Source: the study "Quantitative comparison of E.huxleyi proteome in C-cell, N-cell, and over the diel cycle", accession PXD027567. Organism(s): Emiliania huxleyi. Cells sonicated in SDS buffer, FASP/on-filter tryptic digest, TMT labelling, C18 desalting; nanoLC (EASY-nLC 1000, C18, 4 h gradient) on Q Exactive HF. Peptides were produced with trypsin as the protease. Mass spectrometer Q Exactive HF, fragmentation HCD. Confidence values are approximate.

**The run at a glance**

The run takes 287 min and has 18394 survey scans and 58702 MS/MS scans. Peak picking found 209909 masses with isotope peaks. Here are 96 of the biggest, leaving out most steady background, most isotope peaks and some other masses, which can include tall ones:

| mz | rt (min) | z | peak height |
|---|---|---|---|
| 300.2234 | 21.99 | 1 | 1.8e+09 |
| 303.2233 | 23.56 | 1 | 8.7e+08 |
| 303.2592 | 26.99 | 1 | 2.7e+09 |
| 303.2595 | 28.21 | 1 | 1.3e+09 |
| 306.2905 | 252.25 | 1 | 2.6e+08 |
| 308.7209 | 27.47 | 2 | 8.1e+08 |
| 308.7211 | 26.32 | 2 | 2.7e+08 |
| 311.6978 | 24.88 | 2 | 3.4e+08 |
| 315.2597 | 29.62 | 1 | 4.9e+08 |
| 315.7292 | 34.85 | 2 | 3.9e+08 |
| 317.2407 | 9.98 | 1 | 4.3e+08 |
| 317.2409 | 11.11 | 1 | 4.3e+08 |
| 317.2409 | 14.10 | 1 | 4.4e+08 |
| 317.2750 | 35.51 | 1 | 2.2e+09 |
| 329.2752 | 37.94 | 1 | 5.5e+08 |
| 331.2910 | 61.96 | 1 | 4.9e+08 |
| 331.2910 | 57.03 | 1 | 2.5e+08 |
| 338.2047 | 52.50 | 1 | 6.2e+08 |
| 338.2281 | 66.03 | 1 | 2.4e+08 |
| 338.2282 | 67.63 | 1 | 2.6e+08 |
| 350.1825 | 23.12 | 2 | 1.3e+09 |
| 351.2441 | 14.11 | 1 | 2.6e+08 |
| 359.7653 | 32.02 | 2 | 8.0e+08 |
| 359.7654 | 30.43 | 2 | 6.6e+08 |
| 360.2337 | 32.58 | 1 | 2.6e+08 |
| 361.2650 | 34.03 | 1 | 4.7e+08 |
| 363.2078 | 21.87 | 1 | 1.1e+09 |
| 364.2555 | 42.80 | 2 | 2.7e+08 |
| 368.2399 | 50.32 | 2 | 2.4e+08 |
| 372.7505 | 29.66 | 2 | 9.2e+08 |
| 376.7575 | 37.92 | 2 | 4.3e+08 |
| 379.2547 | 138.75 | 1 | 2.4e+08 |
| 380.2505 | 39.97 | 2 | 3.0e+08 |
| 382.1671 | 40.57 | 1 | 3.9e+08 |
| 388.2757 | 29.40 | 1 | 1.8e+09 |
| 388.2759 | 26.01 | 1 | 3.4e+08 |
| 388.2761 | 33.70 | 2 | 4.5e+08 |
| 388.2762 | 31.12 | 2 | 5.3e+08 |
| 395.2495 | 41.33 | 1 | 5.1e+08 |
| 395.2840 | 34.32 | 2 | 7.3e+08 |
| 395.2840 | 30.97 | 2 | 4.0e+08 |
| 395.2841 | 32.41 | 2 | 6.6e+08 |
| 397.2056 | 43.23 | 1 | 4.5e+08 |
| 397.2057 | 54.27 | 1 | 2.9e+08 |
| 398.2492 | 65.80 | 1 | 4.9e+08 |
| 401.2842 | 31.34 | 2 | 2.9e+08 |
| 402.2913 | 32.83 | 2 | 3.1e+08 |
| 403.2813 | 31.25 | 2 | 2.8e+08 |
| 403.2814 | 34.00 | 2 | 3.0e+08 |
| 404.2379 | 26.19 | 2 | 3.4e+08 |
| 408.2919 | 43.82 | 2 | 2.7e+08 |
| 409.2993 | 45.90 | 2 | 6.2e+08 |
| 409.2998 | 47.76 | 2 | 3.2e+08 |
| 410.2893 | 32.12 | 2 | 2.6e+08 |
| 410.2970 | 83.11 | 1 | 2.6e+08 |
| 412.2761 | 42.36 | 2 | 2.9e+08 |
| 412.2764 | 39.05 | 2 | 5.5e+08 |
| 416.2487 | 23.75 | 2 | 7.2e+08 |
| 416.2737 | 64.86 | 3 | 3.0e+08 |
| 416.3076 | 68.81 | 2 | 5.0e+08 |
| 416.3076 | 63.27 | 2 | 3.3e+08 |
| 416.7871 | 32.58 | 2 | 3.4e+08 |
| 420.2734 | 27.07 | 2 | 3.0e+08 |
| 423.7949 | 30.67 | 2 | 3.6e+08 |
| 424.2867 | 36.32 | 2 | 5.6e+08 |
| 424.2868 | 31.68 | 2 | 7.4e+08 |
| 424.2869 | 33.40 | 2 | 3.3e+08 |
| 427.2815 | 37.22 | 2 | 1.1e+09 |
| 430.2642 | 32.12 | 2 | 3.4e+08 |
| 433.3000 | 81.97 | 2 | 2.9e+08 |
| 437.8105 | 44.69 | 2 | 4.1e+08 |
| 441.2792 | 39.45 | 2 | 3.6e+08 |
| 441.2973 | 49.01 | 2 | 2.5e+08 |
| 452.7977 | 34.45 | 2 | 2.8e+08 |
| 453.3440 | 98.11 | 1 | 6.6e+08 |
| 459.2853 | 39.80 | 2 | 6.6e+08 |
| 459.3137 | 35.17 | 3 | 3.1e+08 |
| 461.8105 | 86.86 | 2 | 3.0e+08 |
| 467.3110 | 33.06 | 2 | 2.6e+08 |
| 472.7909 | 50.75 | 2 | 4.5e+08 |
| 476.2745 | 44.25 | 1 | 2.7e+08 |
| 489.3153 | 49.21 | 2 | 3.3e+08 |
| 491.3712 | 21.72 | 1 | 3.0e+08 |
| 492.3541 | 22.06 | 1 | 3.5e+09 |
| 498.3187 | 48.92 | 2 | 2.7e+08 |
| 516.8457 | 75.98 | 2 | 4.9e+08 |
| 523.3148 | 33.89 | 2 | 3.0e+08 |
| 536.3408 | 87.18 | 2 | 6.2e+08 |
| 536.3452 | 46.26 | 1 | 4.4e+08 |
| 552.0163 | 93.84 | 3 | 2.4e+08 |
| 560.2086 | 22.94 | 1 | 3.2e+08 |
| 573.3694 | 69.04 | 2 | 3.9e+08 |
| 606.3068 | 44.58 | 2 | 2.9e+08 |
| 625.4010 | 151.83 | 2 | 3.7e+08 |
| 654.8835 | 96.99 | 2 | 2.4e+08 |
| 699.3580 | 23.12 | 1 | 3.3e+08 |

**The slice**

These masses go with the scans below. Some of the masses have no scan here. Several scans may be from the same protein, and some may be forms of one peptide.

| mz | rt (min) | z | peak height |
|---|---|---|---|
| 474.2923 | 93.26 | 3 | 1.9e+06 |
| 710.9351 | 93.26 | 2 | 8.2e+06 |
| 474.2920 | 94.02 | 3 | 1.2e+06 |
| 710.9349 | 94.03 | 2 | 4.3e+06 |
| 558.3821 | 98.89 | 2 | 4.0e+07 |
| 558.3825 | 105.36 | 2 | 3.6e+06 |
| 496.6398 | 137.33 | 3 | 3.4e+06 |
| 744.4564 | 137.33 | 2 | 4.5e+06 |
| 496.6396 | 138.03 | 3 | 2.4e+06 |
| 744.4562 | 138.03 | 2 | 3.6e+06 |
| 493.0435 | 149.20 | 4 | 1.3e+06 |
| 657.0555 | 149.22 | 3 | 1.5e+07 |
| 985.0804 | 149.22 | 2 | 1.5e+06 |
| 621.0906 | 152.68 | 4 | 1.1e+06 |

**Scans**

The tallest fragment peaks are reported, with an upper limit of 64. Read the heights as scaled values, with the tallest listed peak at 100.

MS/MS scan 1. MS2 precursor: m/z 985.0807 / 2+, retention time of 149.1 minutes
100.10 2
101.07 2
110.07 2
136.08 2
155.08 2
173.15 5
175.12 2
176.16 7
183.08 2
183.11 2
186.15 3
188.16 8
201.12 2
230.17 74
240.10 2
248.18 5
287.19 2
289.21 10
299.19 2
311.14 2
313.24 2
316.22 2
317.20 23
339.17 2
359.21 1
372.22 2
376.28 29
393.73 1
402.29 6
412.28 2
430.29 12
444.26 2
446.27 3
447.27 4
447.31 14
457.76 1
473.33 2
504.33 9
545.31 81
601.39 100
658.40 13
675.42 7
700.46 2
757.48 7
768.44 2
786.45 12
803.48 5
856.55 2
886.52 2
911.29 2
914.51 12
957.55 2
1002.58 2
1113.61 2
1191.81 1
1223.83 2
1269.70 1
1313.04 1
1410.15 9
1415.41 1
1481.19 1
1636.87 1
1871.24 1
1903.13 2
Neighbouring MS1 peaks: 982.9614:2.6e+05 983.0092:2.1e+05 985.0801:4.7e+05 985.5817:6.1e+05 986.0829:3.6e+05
Peak assignments: 376.28 [y1 +K[TMT6plex]], 447.31 [y2 +A], 504.33 [y3 +G], 601.39 [y4 +P], 700.46 [y5 +V], 757.48 [y6 +G], 856.55 [y7 +V], 317.20 [b1 +[TMT6plex]-S], 430.29 [b2 +L], 545.31 [b3 +D], 658.40 [b4 +L], 786.45 [b5 +Q], 914.51 [b6 +Q], 1113.61 [b8 +AQ], 1269.70 [b10 +VG], 412.28 [b2-H2O], 768.44 [b5-H2O], 289.21 [a1], 402.29 [a2], 886.52 [a6], 155.08 [int(PG)], 101.07 [imm. Q], 230.17 [cleaved tag]
Peptide call: [TMT6plex]-SLDLQQAQVGVPGAK[TMT6plex]
Estimated confidence: near certain
From: Uncharacterized protein (EHUX00137_LOCUS28371, A0A7S3SX66)

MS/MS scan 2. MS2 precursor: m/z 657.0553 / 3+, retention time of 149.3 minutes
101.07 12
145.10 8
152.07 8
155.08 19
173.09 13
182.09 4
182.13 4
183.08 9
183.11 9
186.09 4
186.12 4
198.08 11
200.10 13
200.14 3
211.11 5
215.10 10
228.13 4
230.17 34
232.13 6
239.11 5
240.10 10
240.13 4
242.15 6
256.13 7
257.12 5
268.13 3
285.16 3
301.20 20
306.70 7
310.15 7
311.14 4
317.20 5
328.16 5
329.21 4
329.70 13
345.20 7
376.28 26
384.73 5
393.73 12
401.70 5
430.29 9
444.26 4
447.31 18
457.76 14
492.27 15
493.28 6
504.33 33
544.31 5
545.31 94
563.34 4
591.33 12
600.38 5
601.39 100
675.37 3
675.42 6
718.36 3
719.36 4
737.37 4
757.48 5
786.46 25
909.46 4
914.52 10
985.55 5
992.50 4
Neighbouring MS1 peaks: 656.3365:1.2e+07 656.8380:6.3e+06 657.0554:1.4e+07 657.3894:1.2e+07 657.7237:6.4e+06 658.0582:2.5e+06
The same neutral mass as scan 1, at another charge and at about the same time. The peaks in common include that scan's b3, b5, b6, y1, y2, y3, y4 and y6.
Peak assignments: 376.28 [y1 +K[TMT6plex]], 447.31 [y2 +A], 504.33 [y3 +G], 601.39 [y4 +P], 301.20 [y4(2+)], 757.48 [y6 +GV], 317.20 [b1 +[TMT6plex]-S], 430.29 [b2 +L], 545.31 [b3 +D], 786.46 [b5 +LQ], 914.52 [b6 +Q], 985.55 [b7 +A], 155.08 [int(PG)], 200.10 [int(QA)], 200.14 [int(QV-CO)], 228.13 [int(QV)], 242.15 [int(LQ)], 257.12 [int(QQ)], 285.16 [int(QVG)], 328.16 [int(QQA)], 101.07 [imm. Q], 230.17 [cleaved tag]
Peptide call: [TMT6plex]-SLDLQQAQVGVPGAK[TMT6plex]
Estimated confidence: near certain
From: Uncharacterized protein (EHUX00137_LOCUS28371, A0A7S3SX66)

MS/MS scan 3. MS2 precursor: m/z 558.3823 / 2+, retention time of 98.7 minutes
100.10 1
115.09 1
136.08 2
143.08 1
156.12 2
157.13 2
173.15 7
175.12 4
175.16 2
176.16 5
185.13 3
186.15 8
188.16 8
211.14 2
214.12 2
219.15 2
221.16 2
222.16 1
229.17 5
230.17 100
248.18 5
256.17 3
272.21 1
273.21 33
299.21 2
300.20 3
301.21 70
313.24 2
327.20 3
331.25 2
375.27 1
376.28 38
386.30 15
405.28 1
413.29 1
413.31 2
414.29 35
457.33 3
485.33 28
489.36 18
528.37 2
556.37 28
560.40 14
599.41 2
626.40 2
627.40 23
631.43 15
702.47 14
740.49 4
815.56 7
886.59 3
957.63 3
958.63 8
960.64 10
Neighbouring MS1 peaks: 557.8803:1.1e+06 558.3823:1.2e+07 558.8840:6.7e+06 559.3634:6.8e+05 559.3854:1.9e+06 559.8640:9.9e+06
Peak assignments: 376.28 [y1 +K[TMT6plex]], 489.36 [y2 +L], 560.40 [y3 +A], 631.43 [y4 +A], 702.47 [y5 +A], 815.56 [y6 +I], 301.21 [b1 +[TMT6plex]-A], 414.29 [b2 +I], 485.33 [b3 +A], 556.37 [b4 +A], 627.40 [b5 +A], 740.49 [b6 +L], 273.21 [a1], 386.30 [a2], 457.33 [a3], 528.37 [a4], 599.41 [a5], 115.09 [int(AA-CO)], 143.08 [int(AA)], 157.13 [int(IA-CO)], 185.13 [int(IA)], 214.12 [int(AAA)], 256.17 [int(IAA)], 327.20 [int(IAAA)], 230.17 [cleaved tag]
Peptide call: [TMT6plex]-AIAAALK[TMT6plex]
Estimated confidence: likely
Could also be: [TMT6plex]-ALAAALK[TMT6plex] - long shot
Leucine and isoleucine cannot be told apart here.
From: Uncharacterized protein (EHUX00137_LOCUS28371, A0A7S3SX66)

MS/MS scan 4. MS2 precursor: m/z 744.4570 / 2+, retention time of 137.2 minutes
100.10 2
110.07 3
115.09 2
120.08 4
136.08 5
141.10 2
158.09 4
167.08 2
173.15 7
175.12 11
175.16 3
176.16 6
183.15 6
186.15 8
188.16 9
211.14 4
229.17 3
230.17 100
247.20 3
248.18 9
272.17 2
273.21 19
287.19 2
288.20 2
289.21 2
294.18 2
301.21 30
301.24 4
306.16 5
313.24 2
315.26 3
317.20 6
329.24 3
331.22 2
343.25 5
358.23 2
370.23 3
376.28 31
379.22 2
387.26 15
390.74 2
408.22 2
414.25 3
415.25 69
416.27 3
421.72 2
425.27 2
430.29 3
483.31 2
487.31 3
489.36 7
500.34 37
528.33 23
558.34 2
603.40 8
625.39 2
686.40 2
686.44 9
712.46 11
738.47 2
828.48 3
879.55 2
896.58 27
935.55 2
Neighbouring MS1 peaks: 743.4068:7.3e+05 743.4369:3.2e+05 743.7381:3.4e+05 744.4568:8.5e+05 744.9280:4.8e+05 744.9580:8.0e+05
Peak assignments: 376.28 [y1 +K[TMT6plex]], 489.36 [y2 +L], 603.40 [y3 +N], 301.21 [b1 +[TMT6plex]-A], 415.25 [b2 +N], 528.33 [b3 +I], 625.39 [b4 +P], 738.47 [b5 +L], 686.44 [y4-CH4SO], 896.58 [y6-CH4SO], 935.55 [b7-CH4SO], 273.21 [a1], 387.26 [a2], 500.34 [a3], 712.46 [parent-CH4SO(2+)], 183.15 [int(IP-CO)], 211.14 [int(IP)], 230.17 [cleaved tag]
Peptide call: [TMT6plex]-ANIPLM[Oxidation]NLK[TMT6plex]
Estimated confidence: near certain
From: Uncharacterized protein (EHUX00137_LOCUS28371, A0A7S3SX66)

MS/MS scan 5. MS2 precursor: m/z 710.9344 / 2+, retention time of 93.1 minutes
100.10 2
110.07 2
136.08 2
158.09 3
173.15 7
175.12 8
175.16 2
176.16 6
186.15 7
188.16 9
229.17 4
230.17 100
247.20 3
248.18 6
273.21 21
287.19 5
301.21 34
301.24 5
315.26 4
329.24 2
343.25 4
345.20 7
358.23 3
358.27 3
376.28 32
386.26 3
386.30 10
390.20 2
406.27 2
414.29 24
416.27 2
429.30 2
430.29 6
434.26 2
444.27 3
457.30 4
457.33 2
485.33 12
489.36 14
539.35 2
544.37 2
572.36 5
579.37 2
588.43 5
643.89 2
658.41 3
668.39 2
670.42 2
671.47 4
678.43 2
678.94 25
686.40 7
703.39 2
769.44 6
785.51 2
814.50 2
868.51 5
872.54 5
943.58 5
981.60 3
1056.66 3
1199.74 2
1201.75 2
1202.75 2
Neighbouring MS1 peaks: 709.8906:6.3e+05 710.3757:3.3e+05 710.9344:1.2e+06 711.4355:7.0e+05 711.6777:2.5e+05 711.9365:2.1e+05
Peak assignments: 376.28 [y1 +K[TMT6plex]], 489.36 [y2 +L], 588.43 [y3 +V], 301.21 [b1 +[TMT6plex]-A], 414.29 [b2 +L], 485.33 [b3 +A], 572.36 [b4 +S], 686.40 [b5 +N], 358.27 [y1-H2O], 671.47 [y4-CH4SO], 785.51 [y5-CH4SO], 872.54 [y6-CH4SO], 943.58 [y7-CH4SO], 1056.66 [y8-CH4SO], 668.39 [b5-H2O], 769.44 [b6-CH4SO], 868.51 [b7-CH4SO], 981.60 [b8-CH4SO], 273.21 [a1], 386.30 [a2], 457.33 [a3], 544.37 [a4], 658.41 [a5], 678.94 [parent-CH4SO(2+)], 230.17 [cleaved tag]
Peptide call: [TMT6plex]-ALASNM[Oxidation]VLK[TMT6plex]
Estimated confidence: near certain
From: Uncharacterized protein (EHUX00137_LOCUS28371, A0A7S3SX66)

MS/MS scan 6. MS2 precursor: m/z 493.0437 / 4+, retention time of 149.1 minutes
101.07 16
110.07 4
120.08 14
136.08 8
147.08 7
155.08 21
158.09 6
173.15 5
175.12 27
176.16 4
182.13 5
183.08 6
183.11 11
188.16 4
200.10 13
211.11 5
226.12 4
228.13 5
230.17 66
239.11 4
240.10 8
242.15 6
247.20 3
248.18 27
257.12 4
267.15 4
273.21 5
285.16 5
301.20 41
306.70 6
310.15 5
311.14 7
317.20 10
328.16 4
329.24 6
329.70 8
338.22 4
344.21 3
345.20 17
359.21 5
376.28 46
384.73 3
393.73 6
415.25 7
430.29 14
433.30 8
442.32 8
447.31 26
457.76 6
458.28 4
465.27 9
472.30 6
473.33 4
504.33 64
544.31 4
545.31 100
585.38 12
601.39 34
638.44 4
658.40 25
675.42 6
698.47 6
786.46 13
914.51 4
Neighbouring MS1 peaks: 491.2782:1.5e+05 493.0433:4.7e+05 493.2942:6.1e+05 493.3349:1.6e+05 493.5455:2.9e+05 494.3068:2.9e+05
Same neutral mass as scan 1, in a different charge state and at about the same time. The peaks in common include scan 1's b3, b4, b5, b6, y1, y2, y3 and y4.
Peak assignments: 376.28 [y1 +K[TMT6plex]], 447.31 [y2 +A], 504.33 [y3 +G], 601.39 [y4 +P], 301.20 [y4(2+)], 317.20 [b1 +[TMT6plex]-S], 430.29 [b2 +L], 545.31 [b3 +D], 658.40 [b4 +L], 786.46 [b5 +Q], 914.51 [b6 +Q], 155.08 [int(PG)], 200.10 [int(QA)], 226.12 [int(PGA)], 228.13 [int(QV)], 242.15 [int(LQ)], 257.12 [int(QQ)], 285.16 [int(QVG)], 328.16 [int(QQA)], 101.07 [imm. Q], 230.17 [cleaved tag]
Peptide call: [TMT6plex]-SLDLQQAQVGVPGAK[TMT6plex]
Estimated confidence: near certain
From: Uncharacterized protein (EHUX00137_LOCUS28371, A0A7S3SX66)

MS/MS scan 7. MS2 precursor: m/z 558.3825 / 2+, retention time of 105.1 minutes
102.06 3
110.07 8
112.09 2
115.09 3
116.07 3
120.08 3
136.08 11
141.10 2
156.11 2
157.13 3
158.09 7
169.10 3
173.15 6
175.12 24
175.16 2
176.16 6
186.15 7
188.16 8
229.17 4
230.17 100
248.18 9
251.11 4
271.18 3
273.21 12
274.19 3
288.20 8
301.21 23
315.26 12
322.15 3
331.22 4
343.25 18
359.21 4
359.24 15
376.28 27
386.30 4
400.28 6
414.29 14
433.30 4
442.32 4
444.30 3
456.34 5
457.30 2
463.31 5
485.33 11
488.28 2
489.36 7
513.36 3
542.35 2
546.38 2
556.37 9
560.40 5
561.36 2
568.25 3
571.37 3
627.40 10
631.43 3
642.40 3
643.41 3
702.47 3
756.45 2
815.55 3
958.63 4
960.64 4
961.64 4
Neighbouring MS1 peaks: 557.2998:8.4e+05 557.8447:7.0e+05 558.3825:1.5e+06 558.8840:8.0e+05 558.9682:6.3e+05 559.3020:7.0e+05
Peak assignments: 376.28 [y1 +K[TMT6plex]], 489.36 [y2 +L], 560.40 [y3 +A], 631.43 [y4 +A], 702.47 [y5 +A], 815.55 [y6 +I], 301.21 [b1 +[TMT6plex]-A], 414.29 [b2 +I], 485.33 [b3 +A], 556.37 [b4 +A], 627.40 [b5 +A], 273.21 [a1], 386.30 [a2], 230.17 [cleaved tag]
Peptide call: [TMT6plex]-AIAAALK[TMT6plex]
Estimated confidence: likely
Could also be: [TMT6plex]-ALAAALK[TMT6plex] - long shot
Leucine and isoleucine cannot be told apart here.
From: Uncharacterized protein (EHUX00137_LOCUS28371, A0A7S3SX66)

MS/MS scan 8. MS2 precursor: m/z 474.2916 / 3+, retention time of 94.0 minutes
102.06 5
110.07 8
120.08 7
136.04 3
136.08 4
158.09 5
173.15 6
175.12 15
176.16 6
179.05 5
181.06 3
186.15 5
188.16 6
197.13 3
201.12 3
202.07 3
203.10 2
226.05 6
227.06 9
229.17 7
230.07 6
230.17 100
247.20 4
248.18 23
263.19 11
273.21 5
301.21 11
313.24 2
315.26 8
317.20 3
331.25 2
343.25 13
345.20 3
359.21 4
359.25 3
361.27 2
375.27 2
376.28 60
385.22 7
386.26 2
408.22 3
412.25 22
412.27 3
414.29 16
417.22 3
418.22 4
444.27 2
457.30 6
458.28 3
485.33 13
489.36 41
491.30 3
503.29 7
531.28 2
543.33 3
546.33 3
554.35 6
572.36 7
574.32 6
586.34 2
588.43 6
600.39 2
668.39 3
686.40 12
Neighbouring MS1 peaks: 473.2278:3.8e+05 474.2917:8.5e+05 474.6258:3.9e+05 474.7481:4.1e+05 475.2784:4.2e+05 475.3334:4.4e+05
The same neutral mass as scan 5, in a different charge state. Shared peaks include that scan's b1, b2, b3, b4, b5, y1, y2 and y3.
Peak assignments: 376.28 [y1 +K[TMT6plex]], 489.36 [y2 +L], 588.43 [y3 +V], 301.21 [b1 +[TMT6plex]-A], 414.29 [b2 +L], 485.33 [b3 +A], 572.36 [b4 +S], 686.40 [b5 +N], 359.25 [y1-NH3], 554.35 [b4-H2O], 668.39 [b5-H2O], 273.21 [a1], 230.17 [cleaved tag]
Peptide call: [TMT6plex]-ALASNM[Oxidation]VLK[TMT6plex]
Estimated confidence: near certain
From: Uncharacterized protein (EHUX00137_LOCUS28371, A0A7S3SX66)

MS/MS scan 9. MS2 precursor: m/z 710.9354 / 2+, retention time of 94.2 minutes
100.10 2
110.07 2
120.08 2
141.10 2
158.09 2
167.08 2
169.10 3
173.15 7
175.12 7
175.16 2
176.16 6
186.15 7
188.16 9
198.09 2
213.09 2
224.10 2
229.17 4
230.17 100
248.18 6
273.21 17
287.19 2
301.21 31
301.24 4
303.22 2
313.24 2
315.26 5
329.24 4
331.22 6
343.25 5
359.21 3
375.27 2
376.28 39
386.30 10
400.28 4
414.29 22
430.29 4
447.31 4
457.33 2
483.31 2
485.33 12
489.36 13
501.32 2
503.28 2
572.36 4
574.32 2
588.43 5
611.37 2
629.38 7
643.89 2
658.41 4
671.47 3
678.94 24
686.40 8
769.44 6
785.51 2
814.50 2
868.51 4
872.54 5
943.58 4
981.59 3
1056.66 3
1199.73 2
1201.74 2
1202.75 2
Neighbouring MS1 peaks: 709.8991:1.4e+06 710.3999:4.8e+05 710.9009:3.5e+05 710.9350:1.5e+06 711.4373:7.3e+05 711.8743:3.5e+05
The same precursor as scan 5. Shared peaks include scan 5's b1, b2, b3, b4, b5, y1, y2 and y3.
Peak assignments: 376.28 [y1 +K[TMT6plex]], 489.36 [y2 +L], 588.43 [y3 +V], 301.21 [b1 +[TMT6plex]-A], 414.29 [b2 +L], 485.33 [b3 +A], 572.36 [b4 +S], 686.40 [b5 +N], 671.47 [y4-CH4SO], 785.51 [y5-CH4SO], 872.54 [y6-CH4SO], 943.58 [y7-CH4SO], 1056.66 [y8-CH4SO], 769.44 [b6-CH4SO], 868.51 [b7-CH4SO], 981.59 [b8-CH4SO], 273.21 [a1], 386.30 [a2], 457.33 [a3], 658.41 [a5], 678.94 [parent-CH4SO(2+)], 230.17 [cleaved tag]
Peptide call: [TMT6plex]-ALASNM[Oxidation]VLK[TMT6plex]
Estimated confidence: near certain
From: Uncharacterized protein (EHUX00137_LOCUS28371, A0A7S3SX66)

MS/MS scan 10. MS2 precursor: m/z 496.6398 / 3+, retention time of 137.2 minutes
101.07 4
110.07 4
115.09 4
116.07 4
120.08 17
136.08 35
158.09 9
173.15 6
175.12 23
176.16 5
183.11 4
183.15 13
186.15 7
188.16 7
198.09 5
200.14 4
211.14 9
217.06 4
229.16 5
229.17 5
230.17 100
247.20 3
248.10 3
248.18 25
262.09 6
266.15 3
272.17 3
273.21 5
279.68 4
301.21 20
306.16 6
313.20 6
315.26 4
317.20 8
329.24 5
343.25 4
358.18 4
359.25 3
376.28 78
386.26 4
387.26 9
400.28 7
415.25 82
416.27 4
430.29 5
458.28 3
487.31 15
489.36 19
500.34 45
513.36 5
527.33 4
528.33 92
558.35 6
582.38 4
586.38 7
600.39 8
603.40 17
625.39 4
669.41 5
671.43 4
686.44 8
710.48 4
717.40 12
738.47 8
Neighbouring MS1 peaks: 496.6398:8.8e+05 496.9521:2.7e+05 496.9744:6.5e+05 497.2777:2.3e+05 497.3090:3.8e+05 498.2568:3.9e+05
Same neutral mass as scan 4, in a different charge state and at about the same time. Shared peaks include that scan's b1, b2, b3, b4, b5, y1, y2 and y3.
Peak assignments: 376.28 [y1 +K[TMT6plex]], 489.36 [y2 +L], 603.40 [y3 +N], 301.21 [b1 +[TMT6plex]-A], 415.25 [b2 +N], 528.33 [b3 +I], 625.39 [b4 +P], 738.47 [b5 +L], 359.25 [y1-NH3], 586.38 [y3-NH3], 686.44 [y4-CH4SO], 273.21 [a1], 387.26 [a2], 500.34 [a3], 710.48 [a5], 183.15 [int(IP-CO)], 211.14 [int(IP)], 262.09 [int(M[Oxidation]N)], 358.18 [int(PLM[Oxidation])], 230.17 [cleaved tag]
Peptide call: [TMT6plex]-ANIPLM[Oxidation]NLK[TMT6plex]
Estimated confidence: near certain
From: Uncharacterized protein (EHUX00137_LOCUS28371, A0A7S3SX66)

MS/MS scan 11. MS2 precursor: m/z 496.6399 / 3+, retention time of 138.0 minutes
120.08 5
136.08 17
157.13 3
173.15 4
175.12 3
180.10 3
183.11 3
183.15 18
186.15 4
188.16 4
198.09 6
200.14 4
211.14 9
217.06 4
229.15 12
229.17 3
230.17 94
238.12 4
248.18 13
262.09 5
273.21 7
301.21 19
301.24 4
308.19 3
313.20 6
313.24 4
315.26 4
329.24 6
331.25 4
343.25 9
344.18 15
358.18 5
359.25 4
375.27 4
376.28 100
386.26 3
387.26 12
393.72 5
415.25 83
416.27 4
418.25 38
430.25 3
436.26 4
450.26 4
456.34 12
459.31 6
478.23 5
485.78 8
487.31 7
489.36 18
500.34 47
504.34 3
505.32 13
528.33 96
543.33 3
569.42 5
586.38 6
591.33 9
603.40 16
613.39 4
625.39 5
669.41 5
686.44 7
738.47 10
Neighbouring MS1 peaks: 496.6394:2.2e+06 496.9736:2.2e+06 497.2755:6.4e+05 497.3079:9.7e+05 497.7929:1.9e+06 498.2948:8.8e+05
The same precursor as scan 10. The peaks in common include scan 10's b1, b2, b3, b4, b5, y1, y2 and y3.
Peak assignments: 376.28 [y1 +K[TMT6plex]], 489.36 [y2 +L], 603.40 [y3 +N], 301.21 [b1 +[TMT6plex]-A], 415.25 [b2 +N], 528.33 [b3 +I], 625.39 [b4 +P], 738.47 [b5 +L], 359.25 [y1-NH3], 586.38 [y3-NH3], 686.44 [y4-CH4SO], 273.21 [a1], 387.26 [a2], 500.34 [a3], 183.15 [int(IP-CO)], 211.14 [int(IP)], 262.09 [int(M[Oxidation]N)], 358.18 [int(PLM[Oxidation])], 230.17 [cleaved tag]
Peptide call: [TMT6plex]-ANIPLM[Oxidation]NLK[TMT6plex]
Estimated confidence: near certain
From: Uncharacterized protein (EHUX00137_LOCUS28371, A0A7S3SX66)

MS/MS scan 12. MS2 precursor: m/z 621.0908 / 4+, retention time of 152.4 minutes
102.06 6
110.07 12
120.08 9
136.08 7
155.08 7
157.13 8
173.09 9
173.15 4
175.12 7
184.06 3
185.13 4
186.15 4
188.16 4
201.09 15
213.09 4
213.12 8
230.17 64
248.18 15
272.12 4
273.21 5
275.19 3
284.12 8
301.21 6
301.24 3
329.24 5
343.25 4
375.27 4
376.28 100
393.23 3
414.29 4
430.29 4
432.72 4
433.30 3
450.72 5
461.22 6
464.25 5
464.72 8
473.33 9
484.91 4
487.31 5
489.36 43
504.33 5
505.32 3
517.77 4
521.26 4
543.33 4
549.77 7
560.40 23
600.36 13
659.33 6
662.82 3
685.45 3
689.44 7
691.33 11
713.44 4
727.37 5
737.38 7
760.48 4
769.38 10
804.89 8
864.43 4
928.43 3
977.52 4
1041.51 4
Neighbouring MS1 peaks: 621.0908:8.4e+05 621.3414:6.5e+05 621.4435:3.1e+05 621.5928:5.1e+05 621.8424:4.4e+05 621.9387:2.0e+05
Peak assignments: 376.28 [y1 +K[TMT6plex]], 489.36 [y2 +L], 560.40 [y3 +A], 689.44 [y4 +E], 760.48 [y5 +A], 928.43 [b5], 464.72 [b5(2+)], 1041.51 [b6 +L], 521.26 [b6(2+)], 549.77 [b7(2+) +G], 662.82 [b9(2+) +PE], 691.33 [b10(2+) +G], 461.22 [b10(3+)], 769.38 [b12(2+) +VG], 804.89 [b13(2+) +A], 727.37 [b4-CH4SO], 864.43 [b5-CH4SO], 977.52 [b6-CH4SO], 155.08 [int(GP)], 157.13 [int(AI-CO)], 173.09 [int(AE-CO)], 185.13 [int(AI)], 201.09 [int(AE)], 272.12 [int(AEA)], 284.12 [int(GPE)], 102.06 [imm. E], 110.07 [imm. H], 136.08 [imm. Y], 230.17 [cleaved tag]
Peptide call: [TMT6plex]-M[Oxidation]HYNHLGPEGVGAIAEALK[TMT6plex]
Estimated confidence: near certain
From: Uncharacterized protein (EHUX00137_LOCUS28371, A0A7S3SX66)

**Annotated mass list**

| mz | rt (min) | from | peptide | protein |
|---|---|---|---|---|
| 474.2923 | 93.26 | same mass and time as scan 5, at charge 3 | [TMT6plex]-ALASNM[Oxidation]VLK[TMT6plex] | Uncharacterized protein (A0A7S3SX66) |
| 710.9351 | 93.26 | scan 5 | [TMT6plex]-ALASNM[Oxidation]VLK[TMT6plex] | Uncharacterized protein (A0A7S3SX66) |
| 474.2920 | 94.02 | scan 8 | [TMT6plex]-ALASNM[Oxidation]VLK[TMT6plex] | Uncharacterized protein (A0A7S3SX66) |
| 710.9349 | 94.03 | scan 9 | [TMT6plex]-ALASNM[Oxidation]VLK[TMT6plex] | Uncharacterized protein (A0A7S3SX66) |
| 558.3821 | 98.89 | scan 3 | [TMT6plex]-AIAAALK[TMT6plex] (I or L uncertain) | Uncharacterized protein (A0A7S3SX66) |
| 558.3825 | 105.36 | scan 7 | [TMT6plex]-AIAAALK[TMT6plex] (I or L uncertain) | Uncharacterized protein (A0A7S3SX66) |
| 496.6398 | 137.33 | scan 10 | [TMT6plex]-ANIPLM[Oxidation]NLK[TMT6plex] | Uncharacterized protein (A0A7S3SX66) |
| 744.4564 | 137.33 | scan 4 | [TMT6plex]-ANIPLM[Oxidation]NLK[TMT6plex] | Uncharacterized protein (A0A7S3SX66) |
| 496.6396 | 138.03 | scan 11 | [TMT6plex]-ANIPLM[Oxidation]NLK[TMT6plex] | Uncharacterized protein (A0A7S3SX66) |
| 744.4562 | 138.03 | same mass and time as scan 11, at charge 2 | [TMT6plex]-ANIPLM[Oxidation]NLK[TMT6plex] | Uncharacterized protein (A0A7S3SX66) |
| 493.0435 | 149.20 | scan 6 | [TMT6plex]-SLDLQQAQVGVPGAK[TMT6plex] | Uncharacterized protein (A0A7S3SX66) |
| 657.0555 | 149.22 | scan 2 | [TMT6plex]-SLDLQQAQVGVPGAK[TMT6plex] | Uncharacterized protein (A0A7S3SX66) |
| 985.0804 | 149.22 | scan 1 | [TMT6plex]-SLDLQQAQVGVPGAK[TMT6plex] | Uncharacterized protein (A0A7S3SX66) |
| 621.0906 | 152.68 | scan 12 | [TMT6plex]-M[Oxidation]HYNHLGPEGVGAIAEALK[TMT6plex] | Uncharacterized protein (A0A7S3SX66) |

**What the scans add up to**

- Scans 1, 2, 3, 4, 5, 6, 7, 8, 9, 10, 11 and 12: 5 peptides of Uncharacterized protein (EHUX00137_LOCUS28371, A0A7S3SX66). These scans cover residues 116-174 of its 181 residues.